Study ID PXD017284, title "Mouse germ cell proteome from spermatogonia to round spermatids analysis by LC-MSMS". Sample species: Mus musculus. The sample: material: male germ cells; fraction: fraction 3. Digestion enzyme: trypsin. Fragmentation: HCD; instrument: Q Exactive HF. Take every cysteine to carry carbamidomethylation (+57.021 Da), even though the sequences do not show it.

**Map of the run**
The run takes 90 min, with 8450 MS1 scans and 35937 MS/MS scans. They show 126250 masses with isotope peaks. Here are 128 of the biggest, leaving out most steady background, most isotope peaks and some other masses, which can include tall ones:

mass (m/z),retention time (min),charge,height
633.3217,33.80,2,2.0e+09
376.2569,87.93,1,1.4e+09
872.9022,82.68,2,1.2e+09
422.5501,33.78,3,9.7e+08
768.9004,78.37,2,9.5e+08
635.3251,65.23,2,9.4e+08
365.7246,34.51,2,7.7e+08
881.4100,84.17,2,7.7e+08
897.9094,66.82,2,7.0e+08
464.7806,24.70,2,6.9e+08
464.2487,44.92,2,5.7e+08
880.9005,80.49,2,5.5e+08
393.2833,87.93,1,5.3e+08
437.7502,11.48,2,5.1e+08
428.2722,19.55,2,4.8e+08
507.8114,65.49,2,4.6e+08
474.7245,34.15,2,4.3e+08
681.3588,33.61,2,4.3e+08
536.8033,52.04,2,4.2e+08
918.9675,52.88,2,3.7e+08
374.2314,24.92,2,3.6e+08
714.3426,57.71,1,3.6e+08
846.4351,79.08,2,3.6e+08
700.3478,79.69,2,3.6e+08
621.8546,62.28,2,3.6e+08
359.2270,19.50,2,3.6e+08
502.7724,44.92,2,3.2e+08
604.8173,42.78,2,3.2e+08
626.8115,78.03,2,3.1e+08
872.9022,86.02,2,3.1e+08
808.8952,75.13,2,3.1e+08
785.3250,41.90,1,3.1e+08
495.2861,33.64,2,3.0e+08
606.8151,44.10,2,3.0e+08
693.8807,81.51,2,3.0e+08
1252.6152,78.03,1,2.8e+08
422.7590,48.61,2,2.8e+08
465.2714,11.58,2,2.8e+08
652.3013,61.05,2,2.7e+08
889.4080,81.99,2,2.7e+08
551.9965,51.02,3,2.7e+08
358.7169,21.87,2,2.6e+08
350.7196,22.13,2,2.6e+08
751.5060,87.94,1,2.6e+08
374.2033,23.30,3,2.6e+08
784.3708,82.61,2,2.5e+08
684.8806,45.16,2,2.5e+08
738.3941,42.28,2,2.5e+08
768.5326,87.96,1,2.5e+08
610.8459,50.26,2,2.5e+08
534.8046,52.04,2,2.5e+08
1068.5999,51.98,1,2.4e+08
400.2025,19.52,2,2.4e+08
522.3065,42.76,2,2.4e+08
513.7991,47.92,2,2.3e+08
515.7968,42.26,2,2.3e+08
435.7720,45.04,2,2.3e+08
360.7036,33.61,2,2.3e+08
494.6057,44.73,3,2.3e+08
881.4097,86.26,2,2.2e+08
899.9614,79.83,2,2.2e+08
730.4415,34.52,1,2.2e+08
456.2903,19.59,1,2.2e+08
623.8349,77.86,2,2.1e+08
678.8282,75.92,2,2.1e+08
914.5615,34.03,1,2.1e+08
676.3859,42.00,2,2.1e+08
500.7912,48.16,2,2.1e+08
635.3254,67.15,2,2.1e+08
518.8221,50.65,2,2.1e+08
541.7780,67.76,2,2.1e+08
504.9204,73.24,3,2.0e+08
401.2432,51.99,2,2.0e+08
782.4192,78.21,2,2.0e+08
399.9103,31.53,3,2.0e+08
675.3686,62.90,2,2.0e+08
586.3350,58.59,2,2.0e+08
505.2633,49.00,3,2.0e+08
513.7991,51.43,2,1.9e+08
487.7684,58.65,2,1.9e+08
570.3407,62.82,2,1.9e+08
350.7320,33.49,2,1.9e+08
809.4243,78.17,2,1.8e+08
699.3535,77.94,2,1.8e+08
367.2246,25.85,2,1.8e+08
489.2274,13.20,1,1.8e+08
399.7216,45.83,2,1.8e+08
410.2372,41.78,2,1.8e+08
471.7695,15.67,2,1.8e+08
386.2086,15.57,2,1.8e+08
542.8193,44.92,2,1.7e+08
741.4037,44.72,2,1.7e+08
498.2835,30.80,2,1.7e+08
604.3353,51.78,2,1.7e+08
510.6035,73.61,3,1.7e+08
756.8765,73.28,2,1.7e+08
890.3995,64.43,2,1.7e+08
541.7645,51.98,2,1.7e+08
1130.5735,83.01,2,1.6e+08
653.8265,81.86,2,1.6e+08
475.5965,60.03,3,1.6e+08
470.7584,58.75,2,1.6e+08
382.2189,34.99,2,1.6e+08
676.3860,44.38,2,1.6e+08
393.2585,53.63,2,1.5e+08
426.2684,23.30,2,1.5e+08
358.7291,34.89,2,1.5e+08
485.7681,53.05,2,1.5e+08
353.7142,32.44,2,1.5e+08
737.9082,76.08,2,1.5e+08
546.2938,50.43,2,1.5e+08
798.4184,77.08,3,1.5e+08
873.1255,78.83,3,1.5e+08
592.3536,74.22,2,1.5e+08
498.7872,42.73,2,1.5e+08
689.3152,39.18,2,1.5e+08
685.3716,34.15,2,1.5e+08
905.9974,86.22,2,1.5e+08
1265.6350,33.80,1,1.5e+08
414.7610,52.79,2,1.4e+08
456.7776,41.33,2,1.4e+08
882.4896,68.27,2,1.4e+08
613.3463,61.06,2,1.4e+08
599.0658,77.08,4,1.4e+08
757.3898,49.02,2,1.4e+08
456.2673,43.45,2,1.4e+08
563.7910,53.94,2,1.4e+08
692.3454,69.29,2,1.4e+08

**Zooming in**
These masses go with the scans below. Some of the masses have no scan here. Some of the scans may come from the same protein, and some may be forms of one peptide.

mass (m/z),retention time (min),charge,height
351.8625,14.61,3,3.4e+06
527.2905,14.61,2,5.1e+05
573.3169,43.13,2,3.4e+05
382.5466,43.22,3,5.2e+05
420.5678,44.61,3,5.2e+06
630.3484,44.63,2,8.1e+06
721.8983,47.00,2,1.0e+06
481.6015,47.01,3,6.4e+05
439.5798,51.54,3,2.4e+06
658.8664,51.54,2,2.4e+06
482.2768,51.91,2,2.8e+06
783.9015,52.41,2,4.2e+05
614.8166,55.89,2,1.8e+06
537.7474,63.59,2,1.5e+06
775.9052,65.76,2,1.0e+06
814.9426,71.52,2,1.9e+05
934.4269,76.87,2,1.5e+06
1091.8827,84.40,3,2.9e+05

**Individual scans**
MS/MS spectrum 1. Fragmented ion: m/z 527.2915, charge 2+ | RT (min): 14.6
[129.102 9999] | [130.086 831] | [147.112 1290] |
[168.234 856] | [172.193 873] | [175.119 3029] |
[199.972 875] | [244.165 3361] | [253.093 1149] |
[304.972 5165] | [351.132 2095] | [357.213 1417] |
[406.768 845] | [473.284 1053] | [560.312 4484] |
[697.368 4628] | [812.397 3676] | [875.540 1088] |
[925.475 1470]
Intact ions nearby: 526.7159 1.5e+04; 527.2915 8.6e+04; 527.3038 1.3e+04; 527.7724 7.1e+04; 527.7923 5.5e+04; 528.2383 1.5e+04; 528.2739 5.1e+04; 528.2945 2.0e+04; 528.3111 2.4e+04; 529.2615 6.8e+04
Hits:
* KLDHSGLGAR (99%)
Ions assigned: 175.119 y1+ | 253.093 DH internal | 357.213 b3+ | 473.284 y5+ | 560.312 y6+ | 697.368 y7+ | 812.397 y8+ | 925.475 y9+

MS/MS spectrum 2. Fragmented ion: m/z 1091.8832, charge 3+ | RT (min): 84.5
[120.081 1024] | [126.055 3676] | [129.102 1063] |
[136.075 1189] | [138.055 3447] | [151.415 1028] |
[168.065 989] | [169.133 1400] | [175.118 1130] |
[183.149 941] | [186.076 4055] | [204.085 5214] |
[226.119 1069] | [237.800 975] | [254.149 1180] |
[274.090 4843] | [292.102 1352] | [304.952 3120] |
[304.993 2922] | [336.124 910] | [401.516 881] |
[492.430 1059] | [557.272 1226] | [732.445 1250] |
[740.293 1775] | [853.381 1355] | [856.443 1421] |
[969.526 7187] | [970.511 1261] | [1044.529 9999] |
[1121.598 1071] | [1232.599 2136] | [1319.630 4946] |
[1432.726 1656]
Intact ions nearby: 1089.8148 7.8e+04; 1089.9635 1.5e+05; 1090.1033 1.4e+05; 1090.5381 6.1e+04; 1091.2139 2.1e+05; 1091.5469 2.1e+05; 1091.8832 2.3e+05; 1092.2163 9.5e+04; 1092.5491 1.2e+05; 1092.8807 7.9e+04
Hits:
* LLGSLDEQIPDGGCIGTLLSSTPLAEETTAGR picked at isotope +2 (60%)
Ions assigned: 175.118 y1+ | 856.443 b8+ | 969.526 b9+ | 1044.529 y10+ | 1232.599 y12+ | 1319.630 y13+ | 1432.726 y14+

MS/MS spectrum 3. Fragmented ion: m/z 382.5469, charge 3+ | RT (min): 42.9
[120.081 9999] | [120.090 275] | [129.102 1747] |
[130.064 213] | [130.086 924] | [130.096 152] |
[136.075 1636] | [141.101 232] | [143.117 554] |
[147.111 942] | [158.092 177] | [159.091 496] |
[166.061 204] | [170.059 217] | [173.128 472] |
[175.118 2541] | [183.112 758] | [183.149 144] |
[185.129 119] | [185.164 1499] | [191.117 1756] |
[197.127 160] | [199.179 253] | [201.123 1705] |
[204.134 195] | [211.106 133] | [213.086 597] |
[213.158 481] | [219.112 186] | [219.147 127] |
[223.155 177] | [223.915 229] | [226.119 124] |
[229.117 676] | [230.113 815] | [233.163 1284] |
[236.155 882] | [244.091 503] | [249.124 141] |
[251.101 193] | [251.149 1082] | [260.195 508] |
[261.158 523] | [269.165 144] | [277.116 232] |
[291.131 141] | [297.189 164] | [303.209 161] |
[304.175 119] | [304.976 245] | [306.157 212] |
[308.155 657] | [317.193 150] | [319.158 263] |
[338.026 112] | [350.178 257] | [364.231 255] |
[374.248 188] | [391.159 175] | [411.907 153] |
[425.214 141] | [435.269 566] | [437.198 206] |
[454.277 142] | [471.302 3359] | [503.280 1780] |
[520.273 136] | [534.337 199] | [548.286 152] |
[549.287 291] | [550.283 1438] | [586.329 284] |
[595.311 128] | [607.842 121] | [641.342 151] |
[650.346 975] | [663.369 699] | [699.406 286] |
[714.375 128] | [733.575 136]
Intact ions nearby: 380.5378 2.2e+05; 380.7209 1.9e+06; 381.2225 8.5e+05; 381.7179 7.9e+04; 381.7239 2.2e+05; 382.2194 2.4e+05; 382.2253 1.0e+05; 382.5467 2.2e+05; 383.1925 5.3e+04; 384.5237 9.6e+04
Hits:
* AFEVLDPAKR (99%)
Ions assigned: 120.081 immonium F | 158.092 y1-NH3+ | 175.118 y1+ | 191.117 a2+ | 219.112 b2+ | 236.155 y4++ | 297.189 PAK internal | 303.209 y2+ | 374.248 y3+ | 454.277 y4-NH3+ | 471.302 y4+ | 586.329 y5+ | 699.406 y6+

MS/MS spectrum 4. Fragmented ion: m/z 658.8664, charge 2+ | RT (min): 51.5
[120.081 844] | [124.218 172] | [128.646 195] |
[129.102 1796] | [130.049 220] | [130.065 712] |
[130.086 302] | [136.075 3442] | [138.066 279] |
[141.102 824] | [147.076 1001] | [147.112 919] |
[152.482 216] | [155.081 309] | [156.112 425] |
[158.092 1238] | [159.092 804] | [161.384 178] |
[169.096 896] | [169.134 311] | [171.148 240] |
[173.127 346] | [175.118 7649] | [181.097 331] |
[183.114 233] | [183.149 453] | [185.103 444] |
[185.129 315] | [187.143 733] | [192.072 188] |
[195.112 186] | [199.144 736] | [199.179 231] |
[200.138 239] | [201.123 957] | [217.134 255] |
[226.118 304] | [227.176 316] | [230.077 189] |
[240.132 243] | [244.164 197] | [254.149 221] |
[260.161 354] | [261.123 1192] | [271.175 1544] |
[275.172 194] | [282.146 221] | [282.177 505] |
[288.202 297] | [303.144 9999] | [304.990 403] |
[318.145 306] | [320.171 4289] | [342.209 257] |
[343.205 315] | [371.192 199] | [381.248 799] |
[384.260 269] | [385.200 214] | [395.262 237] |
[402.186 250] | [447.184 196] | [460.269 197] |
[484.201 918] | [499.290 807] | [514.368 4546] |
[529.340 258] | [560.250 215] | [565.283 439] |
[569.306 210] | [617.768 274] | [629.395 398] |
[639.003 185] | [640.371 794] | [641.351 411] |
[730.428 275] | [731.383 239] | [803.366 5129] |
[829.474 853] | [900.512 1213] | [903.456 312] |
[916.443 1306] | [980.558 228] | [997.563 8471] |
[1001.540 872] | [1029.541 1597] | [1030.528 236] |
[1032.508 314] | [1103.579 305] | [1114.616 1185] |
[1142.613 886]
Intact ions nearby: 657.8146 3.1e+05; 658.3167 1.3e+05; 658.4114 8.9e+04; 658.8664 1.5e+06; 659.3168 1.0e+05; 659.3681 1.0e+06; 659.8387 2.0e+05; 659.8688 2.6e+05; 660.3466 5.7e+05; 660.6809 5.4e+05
Hits:
* YRPAAEDILLR (99%)
Ions assigned: 136.075 immonium Y | 141.102 PA-CO internal | 158.092 y1-NH3+ | 169.096 PA internal | 175.118 y1+ | 199.179 IL-CO internal | 227.176 IL internal | 240.132 PAA internal | 271.175 y2-NH3+ | 288.202 y2+ | 303.144 b2-NH3+ | 320.171 b2+ | 384.260 y3-NH3+ | 402.186 b7++ | 484.201 PAAED internal | 499.290 y9++ | 514.368 y4+ | 629.395 y5+ | 803.366 b7+ | 829.474 y7+ | 900.512 y8+ | 916.443 b8+ | 997.563 y9+ | 1001.540 a9+ | 1029.541 b9+ | 1114.616 a10+ | 1142.613 b10+

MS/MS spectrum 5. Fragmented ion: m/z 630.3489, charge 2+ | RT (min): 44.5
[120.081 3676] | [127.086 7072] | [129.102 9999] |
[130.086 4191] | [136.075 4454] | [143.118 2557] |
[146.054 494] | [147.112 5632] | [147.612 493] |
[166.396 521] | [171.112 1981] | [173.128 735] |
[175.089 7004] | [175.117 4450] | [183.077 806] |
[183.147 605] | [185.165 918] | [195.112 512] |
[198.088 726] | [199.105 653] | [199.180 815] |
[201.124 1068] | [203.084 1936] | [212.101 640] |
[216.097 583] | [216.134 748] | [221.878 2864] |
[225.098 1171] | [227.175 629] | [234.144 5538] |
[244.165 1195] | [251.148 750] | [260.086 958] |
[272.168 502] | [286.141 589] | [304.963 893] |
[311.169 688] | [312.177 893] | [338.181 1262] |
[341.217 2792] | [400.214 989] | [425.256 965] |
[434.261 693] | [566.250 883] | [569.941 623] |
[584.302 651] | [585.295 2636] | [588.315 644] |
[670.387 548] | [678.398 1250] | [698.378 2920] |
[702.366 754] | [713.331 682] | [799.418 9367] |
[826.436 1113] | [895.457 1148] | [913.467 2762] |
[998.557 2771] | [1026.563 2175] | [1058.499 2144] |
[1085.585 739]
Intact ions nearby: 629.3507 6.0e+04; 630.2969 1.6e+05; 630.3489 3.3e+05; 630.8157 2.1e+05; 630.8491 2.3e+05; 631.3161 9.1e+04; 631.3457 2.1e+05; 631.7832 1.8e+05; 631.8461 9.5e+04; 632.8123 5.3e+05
Hits:
* RGEELLQSLSK (99%)
Ions assigned: 129.102 y1-H2O+ | 130.086 y1-NH3+ | 147.112 y1+ | 216.134 y2-H2O+ | 234.144 y2+ | 434.261 y4+ | 585.295 b5+ | 670.387 a6+ | 698.378 b6+ | 826.436 b7+ | 895.457 b8-H2O+ | 913.467 b8+ | 998.557 a9+ | 1026.563 b9+ | 1085.585 y10-H2O+

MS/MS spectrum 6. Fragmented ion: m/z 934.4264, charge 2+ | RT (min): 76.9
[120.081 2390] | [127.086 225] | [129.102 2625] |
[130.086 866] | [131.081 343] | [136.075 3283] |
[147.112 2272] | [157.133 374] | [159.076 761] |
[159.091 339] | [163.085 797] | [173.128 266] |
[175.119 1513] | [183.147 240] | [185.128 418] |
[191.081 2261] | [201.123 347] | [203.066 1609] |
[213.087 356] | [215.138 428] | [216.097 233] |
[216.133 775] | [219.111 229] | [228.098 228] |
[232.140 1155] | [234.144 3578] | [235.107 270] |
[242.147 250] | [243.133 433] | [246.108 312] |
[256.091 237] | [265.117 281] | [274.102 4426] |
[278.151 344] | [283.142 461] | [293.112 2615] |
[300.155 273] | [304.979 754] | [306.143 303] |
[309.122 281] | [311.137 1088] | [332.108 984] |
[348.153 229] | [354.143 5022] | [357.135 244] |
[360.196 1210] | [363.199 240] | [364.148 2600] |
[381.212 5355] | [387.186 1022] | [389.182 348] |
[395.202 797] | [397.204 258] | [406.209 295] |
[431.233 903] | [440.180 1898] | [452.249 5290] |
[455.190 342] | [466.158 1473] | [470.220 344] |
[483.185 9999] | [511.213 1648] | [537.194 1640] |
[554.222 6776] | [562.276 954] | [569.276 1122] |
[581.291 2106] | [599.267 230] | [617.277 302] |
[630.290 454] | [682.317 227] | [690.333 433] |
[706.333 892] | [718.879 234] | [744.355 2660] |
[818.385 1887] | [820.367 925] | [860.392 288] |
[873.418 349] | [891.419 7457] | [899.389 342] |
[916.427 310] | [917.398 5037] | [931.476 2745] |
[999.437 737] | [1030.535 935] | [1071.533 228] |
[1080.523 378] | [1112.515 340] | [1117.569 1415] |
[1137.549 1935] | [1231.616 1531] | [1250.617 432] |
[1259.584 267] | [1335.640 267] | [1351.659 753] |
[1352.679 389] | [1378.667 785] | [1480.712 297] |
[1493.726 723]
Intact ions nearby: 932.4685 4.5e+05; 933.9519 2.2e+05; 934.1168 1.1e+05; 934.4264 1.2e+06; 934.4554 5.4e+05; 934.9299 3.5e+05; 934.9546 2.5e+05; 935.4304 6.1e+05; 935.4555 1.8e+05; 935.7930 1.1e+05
Hits:
* SASEDFNSVIQQMAQGR (99%)
Ions assigned: 120.081 immonium F | 131.081 a2+ | 159.076 b2+ | 175.119 y1+ | 228.098 b3-H2O+ | 232.140 y2+ | 246.108 b3+ | 357.135 b4-H2O+ | 360.196 y3+ | 431.233 y4+ | 562.276 y5+ | 690.333 y6+ | 818.385 y7+ | 931.476 y8+ | 1030.535 y9+ | 1117.569 y10+ | 1231.616 y11+ | 1378.667 y12+ | 1493.726 y13+
Probably co-isolated: SDALETLGFLNHYQMK, charge 2, m/z 933.95; its peaks: 147.112 y1+ | 203.066 b2+ | 274.102 b3+ | 278.151 y2+ | 387.186 b4+ | 406.209 y3+ | 569.276 y4+ | 617.277 b6+ | 706.333 y5+ | 1080.523 y8+ | 1137.549 y9+ | 1480.712 y12+

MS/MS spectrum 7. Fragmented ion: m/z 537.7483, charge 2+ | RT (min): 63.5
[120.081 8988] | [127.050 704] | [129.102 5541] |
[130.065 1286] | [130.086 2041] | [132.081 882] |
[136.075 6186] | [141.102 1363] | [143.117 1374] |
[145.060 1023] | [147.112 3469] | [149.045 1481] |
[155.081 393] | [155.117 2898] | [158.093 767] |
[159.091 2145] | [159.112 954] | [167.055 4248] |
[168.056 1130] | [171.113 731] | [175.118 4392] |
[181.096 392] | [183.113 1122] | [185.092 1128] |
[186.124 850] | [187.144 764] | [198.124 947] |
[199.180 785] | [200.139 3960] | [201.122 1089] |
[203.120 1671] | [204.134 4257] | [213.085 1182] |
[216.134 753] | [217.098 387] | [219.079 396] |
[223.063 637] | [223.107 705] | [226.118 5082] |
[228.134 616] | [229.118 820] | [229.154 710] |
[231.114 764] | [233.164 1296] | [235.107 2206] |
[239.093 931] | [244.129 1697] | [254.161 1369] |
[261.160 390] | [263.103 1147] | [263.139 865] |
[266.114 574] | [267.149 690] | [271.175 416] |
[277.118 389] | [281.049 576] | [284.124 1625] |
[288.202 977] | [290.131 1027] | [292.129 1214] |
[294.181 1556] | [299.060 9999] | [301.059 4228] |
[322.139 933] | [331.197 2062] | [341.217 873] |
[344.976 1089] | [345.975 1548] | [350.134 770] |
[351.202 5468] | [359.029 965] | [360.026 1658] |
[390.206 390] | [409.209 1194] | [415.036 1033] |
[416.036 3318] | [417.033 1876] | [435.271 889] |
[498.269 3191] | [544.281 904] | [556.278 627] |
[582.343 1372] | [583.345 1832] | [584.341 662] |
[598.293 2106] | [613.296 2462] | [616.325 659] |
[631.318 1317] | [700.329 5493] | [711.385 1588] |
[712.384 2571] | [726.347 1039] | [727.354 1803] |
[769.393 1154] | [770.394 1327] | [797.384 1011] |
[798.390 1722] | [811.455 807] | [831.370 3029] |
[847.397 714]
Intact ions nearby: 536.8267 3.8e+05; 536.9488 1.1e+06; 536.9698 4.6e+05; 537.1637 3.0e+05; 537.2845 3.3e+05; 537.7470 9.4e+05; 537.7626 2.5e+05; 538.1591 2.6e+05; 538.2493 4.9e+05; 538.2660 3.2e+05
Hits:
* GSVMSN(deam)FFGK (99%)
Ions assigned: 120.081 immonium F | 127.050 b2-H2O+ | 129.102 y1-H2O+ | 130.086 y1-NH3+ | 145.060 b2+ | 147.112 y1+ | 186.124 y2-H2O+ | 204.134 y2+ | 216.134 a3+ | 226.118 b3-H2O+ | 244.129 b3+ | 350.134 SN(deam)F internal | 351.202 y3+ | 498.269 y4+ | 613.296 y5+ | 700.329 y6+ | 831.370 y7+

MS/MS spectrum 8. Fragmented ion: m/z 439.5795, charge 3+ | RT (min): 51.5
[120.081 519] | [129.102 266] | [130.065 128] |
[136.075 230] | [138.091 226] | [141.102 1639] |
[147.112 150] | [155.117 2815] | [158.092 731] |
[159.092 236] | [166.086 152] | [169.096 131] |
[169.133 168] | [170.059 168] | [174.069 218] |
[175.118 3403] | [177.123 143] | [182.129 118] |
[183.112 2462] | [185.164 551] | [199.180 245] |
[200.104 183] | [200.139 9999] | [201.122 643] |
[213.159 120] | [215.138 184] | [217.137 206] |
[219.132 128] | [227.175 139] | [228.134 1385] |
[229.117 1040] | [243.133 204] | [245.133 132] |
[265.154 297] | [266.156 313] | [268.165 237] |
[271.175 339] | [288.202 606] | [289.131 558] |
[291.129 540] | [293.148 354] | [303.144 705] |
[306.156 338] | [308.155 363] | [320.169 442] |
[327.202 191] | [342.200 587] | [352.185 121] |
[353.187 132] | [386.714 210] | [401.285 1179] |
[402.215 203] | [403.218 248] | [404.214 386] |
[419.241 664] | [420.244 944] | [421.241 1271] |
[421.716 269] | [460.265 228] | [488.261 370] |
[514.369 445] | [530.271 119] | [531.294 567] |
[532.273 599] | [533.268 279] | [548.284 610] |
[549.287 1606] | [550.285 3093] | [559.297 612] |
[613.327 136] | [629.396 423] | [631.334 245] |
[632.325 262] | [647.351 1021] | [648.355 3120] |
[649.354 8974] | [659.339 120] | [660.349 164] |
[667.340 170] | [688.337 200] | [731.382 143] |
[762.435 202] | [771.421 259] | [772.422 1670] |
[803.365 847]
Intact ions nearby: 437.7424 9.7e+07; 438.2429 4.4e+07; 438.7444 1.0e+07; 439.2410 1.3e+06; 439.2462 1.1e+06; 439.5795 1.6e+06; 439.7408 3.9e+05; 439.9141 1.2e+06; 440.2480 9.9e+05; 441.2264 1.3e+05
The same neutral mass as scan 4, in a different charge state and at about the same time. Recurring here: scan 4's b2+, b7+, y1+, y2+, y4+ and y5+.
Hits:
* YRPAAEDILLR (99%)
Ions assigned: 136.075 immonium Y | 158.092 y1-NH3+ | 175.118 y1+ | 271.175 y2-NH3+ | 288.202 y2+ | 303.144 b2-NH3+ | 320.169 b2+ | 401.285 y3+ | 460.265 a4+ | 488.261 b4+ | 514.369 y4+ | 559.297 b5+ | 629.396 y5+ | 660.349 a6+ | 688.337 b6+ | 803.365 b7+

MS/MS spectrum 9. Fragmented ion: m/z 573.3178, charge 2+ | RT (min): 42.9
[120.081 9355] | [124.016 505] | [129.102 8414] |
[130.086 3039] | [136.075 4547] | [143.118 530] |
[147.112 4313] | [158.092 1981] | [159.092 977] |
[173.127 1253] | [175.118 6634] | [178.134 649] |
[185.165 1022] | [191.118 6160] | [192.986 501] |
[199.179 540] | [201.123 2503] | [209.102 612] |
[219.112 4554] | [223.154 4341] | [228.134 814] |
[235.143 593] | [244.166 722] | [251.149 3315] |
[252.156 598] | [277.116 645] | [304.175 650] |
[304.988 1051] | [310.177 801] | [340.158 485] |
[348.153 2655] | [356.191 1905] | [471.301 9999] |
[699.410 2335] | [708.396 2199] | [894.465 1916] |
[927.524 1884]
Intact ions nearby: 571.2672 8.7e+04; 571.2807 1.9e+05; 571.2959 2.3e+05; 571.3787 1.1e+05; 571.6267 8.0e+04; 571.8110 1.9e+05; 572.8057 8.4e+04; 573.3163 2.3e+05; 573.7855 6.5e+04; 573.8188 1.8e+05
The same neutral mass as scan 3, in a different charge state and at about the same time. Shared peaks include that scan's b2+, y1+, y4+ and y6+.
Hits:
* AFEVLDPAKR (95%)
Ions assigned: 120.081 immonium F | 158.092 y1-NH3+ | 175.118 y1+ | 191.118 a2+ | 219.112 b2+ | 277.116 FE internal | 348.153 b3+ | 471.301 y4+ | 699.410 y6+ | 927.524 y8+

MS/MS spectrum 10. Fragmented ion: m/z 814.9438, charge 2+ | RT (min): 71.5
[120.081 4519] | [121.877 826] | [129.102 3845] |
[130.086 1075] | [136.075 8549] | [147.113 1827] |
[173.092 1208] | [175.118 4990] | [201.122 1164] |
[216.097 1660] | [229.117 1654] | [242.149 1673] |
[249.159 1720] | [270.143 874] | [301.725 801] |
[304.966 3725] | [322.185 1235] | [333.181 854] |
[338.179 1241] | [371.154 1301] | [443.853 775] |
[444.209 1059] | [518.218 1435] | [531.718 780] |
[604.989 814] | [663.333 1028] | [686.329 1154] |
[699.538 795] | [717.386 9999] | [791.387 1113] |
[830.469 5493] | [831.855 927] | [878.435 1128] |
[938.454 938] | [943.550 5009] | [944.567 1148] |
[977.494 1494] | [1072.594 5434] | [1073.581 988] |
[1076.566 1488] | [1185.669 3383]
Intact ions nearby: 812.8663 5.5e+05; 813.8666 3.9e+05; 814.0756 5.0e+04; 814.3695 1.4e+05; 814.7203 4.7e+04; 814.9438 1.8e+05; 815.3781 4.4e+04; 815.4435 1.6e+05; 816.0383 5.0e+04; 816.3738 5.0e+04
Hits:
* LDSQLEILPSSLSAR (99%)
Ions assigned: 175.118 y1+ | 201.122 a2+ | 216.097 SQ internal | 229.117 b2+ | 242.149 QL internal | 333.181 y3+ | 444.209 b4+ | 686.329 b6+ | 717.386 y7+ | 830.469 y8+ | 943.550 y9+ | 1072.594 y10+ | 1185.669 y11+

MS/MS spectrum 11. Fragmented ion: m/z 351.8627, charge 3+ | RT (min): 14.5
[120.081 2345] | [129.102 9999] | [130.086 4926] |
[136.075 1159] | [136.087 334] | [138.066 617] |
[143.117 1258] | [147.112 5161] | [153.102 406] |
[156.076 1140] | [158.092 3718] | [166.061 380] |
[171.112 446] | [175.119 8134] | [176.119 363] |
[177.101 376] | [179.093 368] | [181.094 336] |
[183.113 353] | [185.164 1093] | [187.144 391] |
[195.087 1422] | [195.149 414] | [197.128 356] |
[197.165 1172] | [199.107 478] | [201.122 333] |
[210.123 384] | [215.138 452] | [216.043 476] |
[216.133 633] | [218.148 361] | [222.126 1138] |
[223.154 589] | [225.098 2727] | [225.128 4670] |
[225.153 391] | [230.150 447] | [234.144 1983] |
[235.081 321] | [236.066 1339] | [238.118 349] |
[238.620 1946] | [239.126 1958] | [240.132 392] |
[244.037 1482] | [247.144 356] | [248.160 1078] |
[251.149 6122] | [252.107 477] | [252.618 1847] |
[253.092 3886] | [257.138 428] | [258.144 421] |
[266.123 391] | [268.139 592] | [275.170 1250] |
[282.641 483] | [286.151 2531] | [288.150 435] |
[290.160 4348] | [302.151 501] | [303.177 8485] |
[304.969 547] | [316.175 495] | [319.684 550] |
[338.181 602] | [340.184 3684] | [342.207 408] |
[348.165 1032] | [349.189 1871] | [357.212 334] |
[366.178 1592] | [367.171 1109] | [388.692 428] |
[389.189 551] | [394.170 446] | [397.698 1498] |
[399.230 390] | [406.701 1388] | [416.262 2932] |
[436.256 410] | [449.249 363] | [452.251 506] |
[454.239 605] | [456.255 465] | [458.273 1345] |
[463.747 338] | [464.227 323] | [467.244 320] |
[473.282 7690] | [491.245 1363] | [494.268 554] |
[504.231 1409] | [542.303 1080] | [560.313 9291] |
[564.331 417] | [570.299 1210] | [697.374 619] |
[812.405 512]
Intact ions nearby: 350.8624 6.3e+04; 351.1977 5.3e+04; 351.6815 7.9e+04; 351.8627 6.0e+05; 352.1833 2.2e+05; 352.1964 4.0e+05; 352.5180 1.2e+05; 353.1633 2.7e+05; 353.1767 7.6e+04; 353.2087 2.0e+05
The same neutral mass as scan 1, at another charge and at about the same time. Recurring here: that scan's b3+, y1+, y5+, y6+, y7+ and y8+.
Hits:
* KLDHSGLGAR (99%)
Ions assigned: 158.092 y1-NH3+ | 175.119 y1+ | 239.126 b4-NH3++ | 240.132 SGL-H2O internal | 258.144 SGL internal | 282.641 b5-NH3++ | 286.151 y3-NH3+ | 303.177 y3+ | 340.184 b3-NH3+ | 349.189 y7++ | 357.212 b3+ | 366.178 LDH internal | 397.698 y8-H2O++ | 399.230 y4-NH3+ | 406.701 y8++ | 416.262 y4+ | 454.239 y9-H2O++ | 456.255 y5-NH3+ | 473.282 y5+ | 494.268 b4+ | 542.303 y6-H2O+ | 560.313 y6+ | 697.374 y7+ | 812.405 y8+

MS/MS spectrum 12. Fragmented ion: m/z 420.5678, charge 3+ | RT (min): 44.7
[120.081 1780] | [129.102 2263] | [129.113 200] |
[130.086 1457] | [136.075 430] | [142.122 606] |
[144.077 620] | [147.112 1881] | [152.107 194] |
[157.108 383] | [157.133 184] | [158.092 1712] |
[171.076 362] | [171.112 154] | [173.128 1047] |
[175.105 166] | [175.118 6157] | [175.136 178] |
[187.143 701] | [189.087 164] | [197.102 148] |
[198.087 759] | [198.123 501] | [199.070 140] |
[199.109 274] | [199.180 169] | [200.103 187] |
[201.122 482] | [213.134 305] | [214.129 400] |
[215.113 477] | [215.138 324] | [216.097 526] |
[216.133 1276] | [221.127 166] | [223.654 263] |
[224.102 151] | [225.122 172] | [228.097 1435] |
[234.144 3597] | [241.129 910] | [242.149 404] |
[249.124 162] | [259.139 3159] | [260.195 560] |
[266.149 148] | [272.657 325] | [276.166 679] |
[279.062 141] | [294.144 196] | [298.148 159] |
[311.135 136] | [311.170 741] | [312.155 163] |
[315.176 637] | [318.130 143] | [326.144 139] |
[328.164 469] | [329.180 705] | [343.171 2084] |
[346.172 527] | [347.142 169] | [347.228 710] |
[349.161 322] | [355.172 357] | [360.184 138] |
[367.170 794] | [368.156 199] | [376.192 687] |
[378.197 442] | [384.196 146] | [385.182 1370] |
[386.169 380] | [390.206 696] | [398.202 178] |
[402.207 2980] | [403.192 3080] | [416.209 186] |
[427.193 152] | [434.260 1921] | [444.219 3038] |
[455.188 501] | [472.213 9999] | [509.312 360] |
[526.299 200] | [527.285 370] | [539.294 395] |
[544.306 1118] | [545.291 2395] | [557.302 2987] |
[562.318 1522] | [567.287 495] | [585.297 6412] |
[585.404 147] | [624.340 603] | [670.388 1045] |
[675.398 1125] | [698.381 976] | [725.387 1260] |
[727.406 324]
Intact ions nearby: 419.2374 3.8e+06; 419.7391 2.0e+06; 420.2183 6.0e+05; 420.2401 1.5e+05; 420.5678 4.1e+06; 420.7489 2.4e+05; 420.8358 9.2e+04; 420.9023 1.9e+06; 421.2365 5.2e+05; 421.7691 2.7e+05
The same neutral mass as scan 5, at another charge and at about the same time. Recurring here: that scan's b5+, b6+, y1+, y2+ and y4+.
Hits:
* RGEELLQSLSK (99%)
Ions assigned: 129.102 y1-H2O+ | 129.113 a1+ | 130.086 y1-NH3+ | 147.112 y1+ | 173.128 SL-CO internal | 197.102 b2-NH3+ | 198.087 QS-H2O internal | 201.122 SL internal | 214.129 b2+ | 216.097 QS internal | 216.133 y2-H2O+ | 228.097 b4-NH3++ | 234.144 y2+ | 242.149 LQ internal | 272.657 y5-H2O++ | 311.170 LQS-H2O internal | 315.176 a3+ | 326.144 b3-NH3+ | 329.180 LQS internal | 343.171 b3+ | 347.228 y3+ | 416.209 QSLS internal | 434.260 y4+ | 444.219 a4+ | 455.188 b4-NH3+ | 472.213 b4+ | 544.306 y5-H2O+ | 545.291 y5-NH3+ | 557.302 b10++ | 562.318 y5+ | 567.287 b5-H2O+ | 585.297 b5+ | 670.388 a6+ | 675.398 y6+ | 698.381 b6+

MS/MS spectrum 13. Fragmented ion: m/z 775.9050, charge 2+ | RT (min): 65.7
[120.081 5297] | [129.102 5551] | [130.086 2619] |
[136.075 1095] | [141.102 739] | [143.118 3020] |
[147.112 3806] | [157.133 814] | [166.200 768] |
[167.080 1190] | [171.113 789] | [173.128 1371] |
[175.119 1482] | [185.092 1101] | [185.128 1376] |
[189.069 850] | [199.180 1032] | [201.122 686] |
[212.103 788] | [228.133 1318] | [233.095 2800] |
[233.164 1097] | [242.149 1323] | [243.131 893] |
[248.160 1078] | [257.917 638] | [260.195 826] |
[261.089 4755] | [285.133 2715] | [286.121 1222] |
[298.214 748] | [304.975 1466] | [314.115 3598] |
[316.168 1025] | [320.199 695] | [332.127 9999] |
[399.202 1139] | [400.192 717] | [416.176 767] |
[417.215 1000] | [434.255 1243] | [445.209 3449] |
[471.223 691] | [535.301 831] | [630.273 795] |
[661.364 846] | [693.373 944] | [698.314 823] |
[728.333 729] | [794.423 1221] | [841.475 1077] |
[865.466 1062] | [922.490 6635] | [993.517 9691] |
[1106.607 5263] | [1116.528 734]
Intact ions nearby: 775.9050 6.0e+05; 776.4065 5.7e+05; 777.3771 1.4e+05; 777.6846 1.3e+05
Hits:
* EMALLAGATSATSSIK (99%)
Ions assigned: 129.102 y1-H2O+ | 130.086 y1-NH3+ | 147.112 y1+ | 157.133 AL-CO internal | 173.128 SI-CO internal | 185.128 AL internal | 201.122 SI internal | 233.095 a2+ | 242.149 LAG internal | 260.195 y2+ | 261.089 b2+ | 298.214 ALL internal | 314.115 b3-H2O+ | 316.168 MAL internal | 332.127 b3+ | 417.215 a4+ | 434.255 y4+ | 445.209 b4+ | 535.301 y5+ | 693.373 y7+ | 794.423 y8+ | 865.466 y9+ | 922.490 y10+ | 993.517 y11+ | 1106.607 y12+

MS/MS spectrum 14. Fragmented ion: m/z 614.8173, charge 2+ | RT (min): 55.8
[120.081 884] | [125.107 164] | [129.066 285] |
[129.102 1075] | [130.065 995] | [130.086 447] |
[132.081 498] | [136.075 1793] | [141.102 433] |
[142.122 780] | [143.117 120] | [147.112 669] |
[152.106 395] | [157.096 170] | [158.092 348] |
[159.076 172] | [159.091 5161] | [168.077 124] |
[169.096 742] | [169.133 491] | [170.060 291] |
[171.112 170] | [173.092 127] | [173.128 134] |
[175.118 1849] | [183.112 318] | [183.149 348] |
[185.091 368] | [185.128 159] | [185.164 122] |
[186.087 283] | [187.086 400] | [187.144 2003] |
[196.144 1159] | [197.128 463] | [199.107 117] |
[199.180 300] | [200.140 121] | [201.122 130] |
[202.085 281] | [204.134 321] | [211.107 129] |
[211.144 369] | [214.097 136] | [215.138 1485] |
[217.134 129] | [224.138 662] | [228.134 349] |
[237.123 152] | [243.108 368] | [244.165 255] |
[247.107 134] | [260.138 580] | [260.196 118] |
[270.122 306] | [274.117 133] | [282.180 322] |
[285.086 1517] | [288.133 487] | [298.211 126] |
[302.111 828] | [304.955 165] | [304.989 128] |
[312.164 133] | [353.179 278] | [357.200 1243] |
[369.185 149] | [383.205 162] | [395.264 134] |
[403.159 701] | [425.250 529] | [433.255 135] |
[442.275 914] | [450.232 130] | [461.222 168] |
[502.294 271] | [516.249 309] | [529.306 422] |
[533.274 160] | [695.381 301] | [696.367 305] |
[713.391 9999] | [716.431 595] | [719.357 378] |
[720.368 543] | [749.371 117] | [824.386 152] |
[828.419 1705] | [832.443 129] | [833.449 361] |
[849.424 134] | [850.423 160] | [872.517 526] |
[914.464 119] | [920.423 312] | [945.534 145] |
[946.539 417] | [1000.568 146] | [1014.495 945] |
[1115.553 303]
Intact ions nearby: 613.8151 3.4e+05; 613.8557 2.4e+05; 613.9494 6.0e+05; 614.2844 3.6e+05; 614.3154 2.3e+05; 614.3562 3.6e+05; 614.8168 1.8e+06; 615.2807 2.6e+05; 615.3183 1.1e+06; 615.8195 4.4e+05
Hits:
* LTWDPSSPGLR (99%)
Ions assigned: 143.117 GL-CO internal | 157.096 PS-CO internal | 158.092 y1-NH3+ | 159.091 immonium W | 171.112 GL internal | 175.118 y1+ | 185.091 PS internal | 187.144 a2+ | 197.128 b2-H2O+ | 215.138 b2+ | 260.138 TW-CO internal | 270.122 TW-H2O internal | 274.117 WD-CO internal | 288.133 TW internal | 302.111 WD internal | 357.200 y7++ | 383.205 b3-H2O+ | 403.159 TWD internal | 425.250 y4-NH3+ | 442.275 y4+ | 516.249 b4+ | 529.306 y5+ | 695.381 y7-H2O+ | 696.367 y7-NH3+ | 713.391 y7+ | 828.419 y8+ | 1014.495 y9+ | 1115.553 y10+

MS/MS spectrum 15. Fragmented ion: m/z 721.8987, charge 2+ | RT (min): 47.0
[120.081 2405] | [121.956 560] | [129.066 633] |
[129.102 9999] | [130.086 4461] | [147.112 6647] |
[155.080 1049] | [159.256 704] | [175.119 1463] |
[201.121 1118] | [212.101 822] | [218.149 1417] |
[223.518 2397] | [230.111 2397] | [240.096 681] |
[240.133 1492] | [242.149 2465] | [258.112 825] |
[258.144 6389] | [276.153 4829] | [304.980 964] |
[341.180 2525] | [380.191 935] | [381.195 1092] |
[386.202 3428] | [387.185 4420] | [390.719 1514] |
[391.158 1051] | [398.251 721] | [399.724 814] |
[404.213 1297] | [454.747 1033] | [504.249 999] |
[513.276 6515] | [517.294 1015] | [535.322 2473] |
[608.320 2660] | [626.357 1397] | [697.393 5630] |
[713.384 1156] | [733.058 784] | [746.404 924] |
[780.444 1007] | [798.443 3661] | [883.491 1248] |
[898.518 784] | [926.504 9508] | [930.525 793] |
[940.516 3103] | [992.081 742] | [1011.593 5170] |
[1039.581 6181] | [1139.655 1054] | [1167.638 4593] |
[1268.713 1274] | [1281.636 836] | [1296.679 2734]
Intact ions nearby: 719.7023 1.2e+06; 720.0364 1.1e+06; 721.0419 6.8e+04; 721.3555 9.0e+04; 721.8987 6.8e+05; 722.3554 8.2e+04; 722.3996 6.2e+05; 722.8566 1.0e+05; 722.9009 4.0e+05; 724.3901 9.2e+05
Hits:
* RLQDLATQLQEK (99%)
Ions assigned: 129.102 y1-H2O+ | 130.086 y1-NH3+ | 147.112 y1+ | 212.101 TQ-H2O internal | 230.111 TQ internal | 242.149 LQ internal | 258.144 y2-H2O+ | 276.153 y2+ | 386.202 y3-H2O+ | 387.185 y3-NH3+ | 390.719 b7-H2O++ | 398.251 b3+ | 399.724 b7++ | 404.213 y3+ | 454.747 b8-H2O++ | 513.276 b4+ | 517.294 y4+ | 626.357 b5+ | 697.393 b6+ | 713.384 precursor-NH3++ | 746.404 y6+ | 780.444 b7-H2O+ | 798.443 b7+ | 926.504 b8+ | 930.525 y8+ | 1011.593 a9+ | 1039.581 b9+ | 1167.638 b10+ | 1296.679 b11+

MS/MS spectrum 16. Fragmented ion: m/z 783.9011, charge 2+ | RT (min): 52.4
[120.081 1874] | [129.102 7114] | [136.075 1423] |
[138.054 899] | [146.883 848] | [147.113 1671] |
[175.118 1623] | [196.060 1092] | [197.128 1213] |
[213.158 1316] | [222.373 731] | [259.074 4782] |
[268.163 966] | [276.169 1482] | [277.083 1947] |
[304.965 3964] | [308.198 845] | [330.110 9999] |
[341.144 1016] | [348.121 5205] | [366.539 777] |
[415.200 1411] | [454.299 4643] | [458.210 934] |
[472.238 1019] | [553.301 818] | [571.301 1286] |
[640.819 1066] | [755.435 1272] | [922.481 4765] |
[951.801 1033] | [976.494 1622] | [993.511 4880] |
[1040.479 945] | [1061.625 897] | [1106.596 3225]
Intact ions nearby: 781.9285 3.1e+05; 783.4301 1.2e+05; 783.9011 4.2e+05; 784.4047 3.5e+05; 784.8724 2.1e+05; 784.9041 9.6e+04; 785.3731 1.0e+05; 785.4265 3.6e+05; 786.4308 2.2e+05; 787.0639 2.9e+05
Compared with scan 13, the neutral mass is about 15.99 Da heavier. The peaks in common include that scan's y1+, y10+, y11+ and y12+. Moved by the same mass: that scan's b2+ to 277.083, b3+ to 348.121.
Hits:
* EM(ox)ALLAGATSATSSIK (90%)
Ions assigned: 129.102 y1-H2O+ | 147.113 y1+ | 259.074 b2-H2O+ | 277.083 b2+ | 330.110 b3-H2O+ | 348.121 b3+ | 922.481 y10+ | 976.494 y11-NH3+ | 993.511 y11+ | 1106.596 y12+

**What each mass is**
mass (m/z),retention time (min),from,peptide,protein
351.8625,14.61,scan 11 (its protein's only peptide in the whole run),KLDHSGLGAR,Rasal2 (rests on one peptide)
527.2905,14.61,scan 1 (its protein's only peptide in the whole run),KLDHSGLGAR,Rasal2 (rests on one peptide)
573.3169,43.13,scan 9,AFEVLDPAKR,Efcab2
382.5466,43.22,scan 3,AFEVLDPAKR,Efcab2
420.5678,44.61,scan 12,RGEELLQSLSK,Gcn1
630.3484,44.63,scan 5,RGEELLQSLSK,Gcn1
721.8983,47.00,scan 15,RLQDLATQLQEK,Rnf40
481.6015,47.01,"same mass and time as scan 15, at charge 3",RLQDLATQLQEK,Rnf40
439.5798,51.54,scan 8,YRPAAEDILLR,Efcab2
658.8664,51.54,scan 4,YRPAAEDILLR,Efcab2
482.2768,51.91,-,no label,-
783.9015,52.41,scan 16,EM(ox)ALLAGATSATSSIK,Rnf40
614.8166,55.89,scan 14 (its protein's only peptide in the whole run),LTWDPSSPGLR,Mtfr2 (rests on one peptide)
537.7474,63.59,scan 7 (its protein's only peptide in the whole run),GSVMSN(deam)FFGK,Pold3 (rests on one peptide)
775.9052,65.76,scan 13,EMALLAGATSATSSIK,Rnf40
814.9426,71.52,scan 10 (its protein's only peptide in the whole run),LDSQLEILPSSLSAR,Fastkd1 (rests on one peptide)
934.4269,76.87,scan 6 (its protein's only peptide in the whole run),SASEDFNSVIQQMAQGR,Patj (rests on one peptide)
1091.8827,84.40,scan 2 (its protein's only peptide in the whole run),LLGSLDEQIPDGGCIGTLLSSTPLAEETTAGR picked at isotope +2 (uncertain),"Brme1, if the peptide is right (rests on one peptide)"

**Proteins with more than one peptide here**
- Scans 3, 4, 8 and 9: 2 peptides of Dynein regulatory complex protein 8 (Efcab2, Q9CQ46). These scans cover residues 91-111 of its 164 residues.
- Scans 13, 15 and 16: 2 peptides of E3 ubiquitin-protein ligase BRE1B (Rnf40, Q3U319). These scans cover residues 239-250 and 563-578 of its 1001 residues.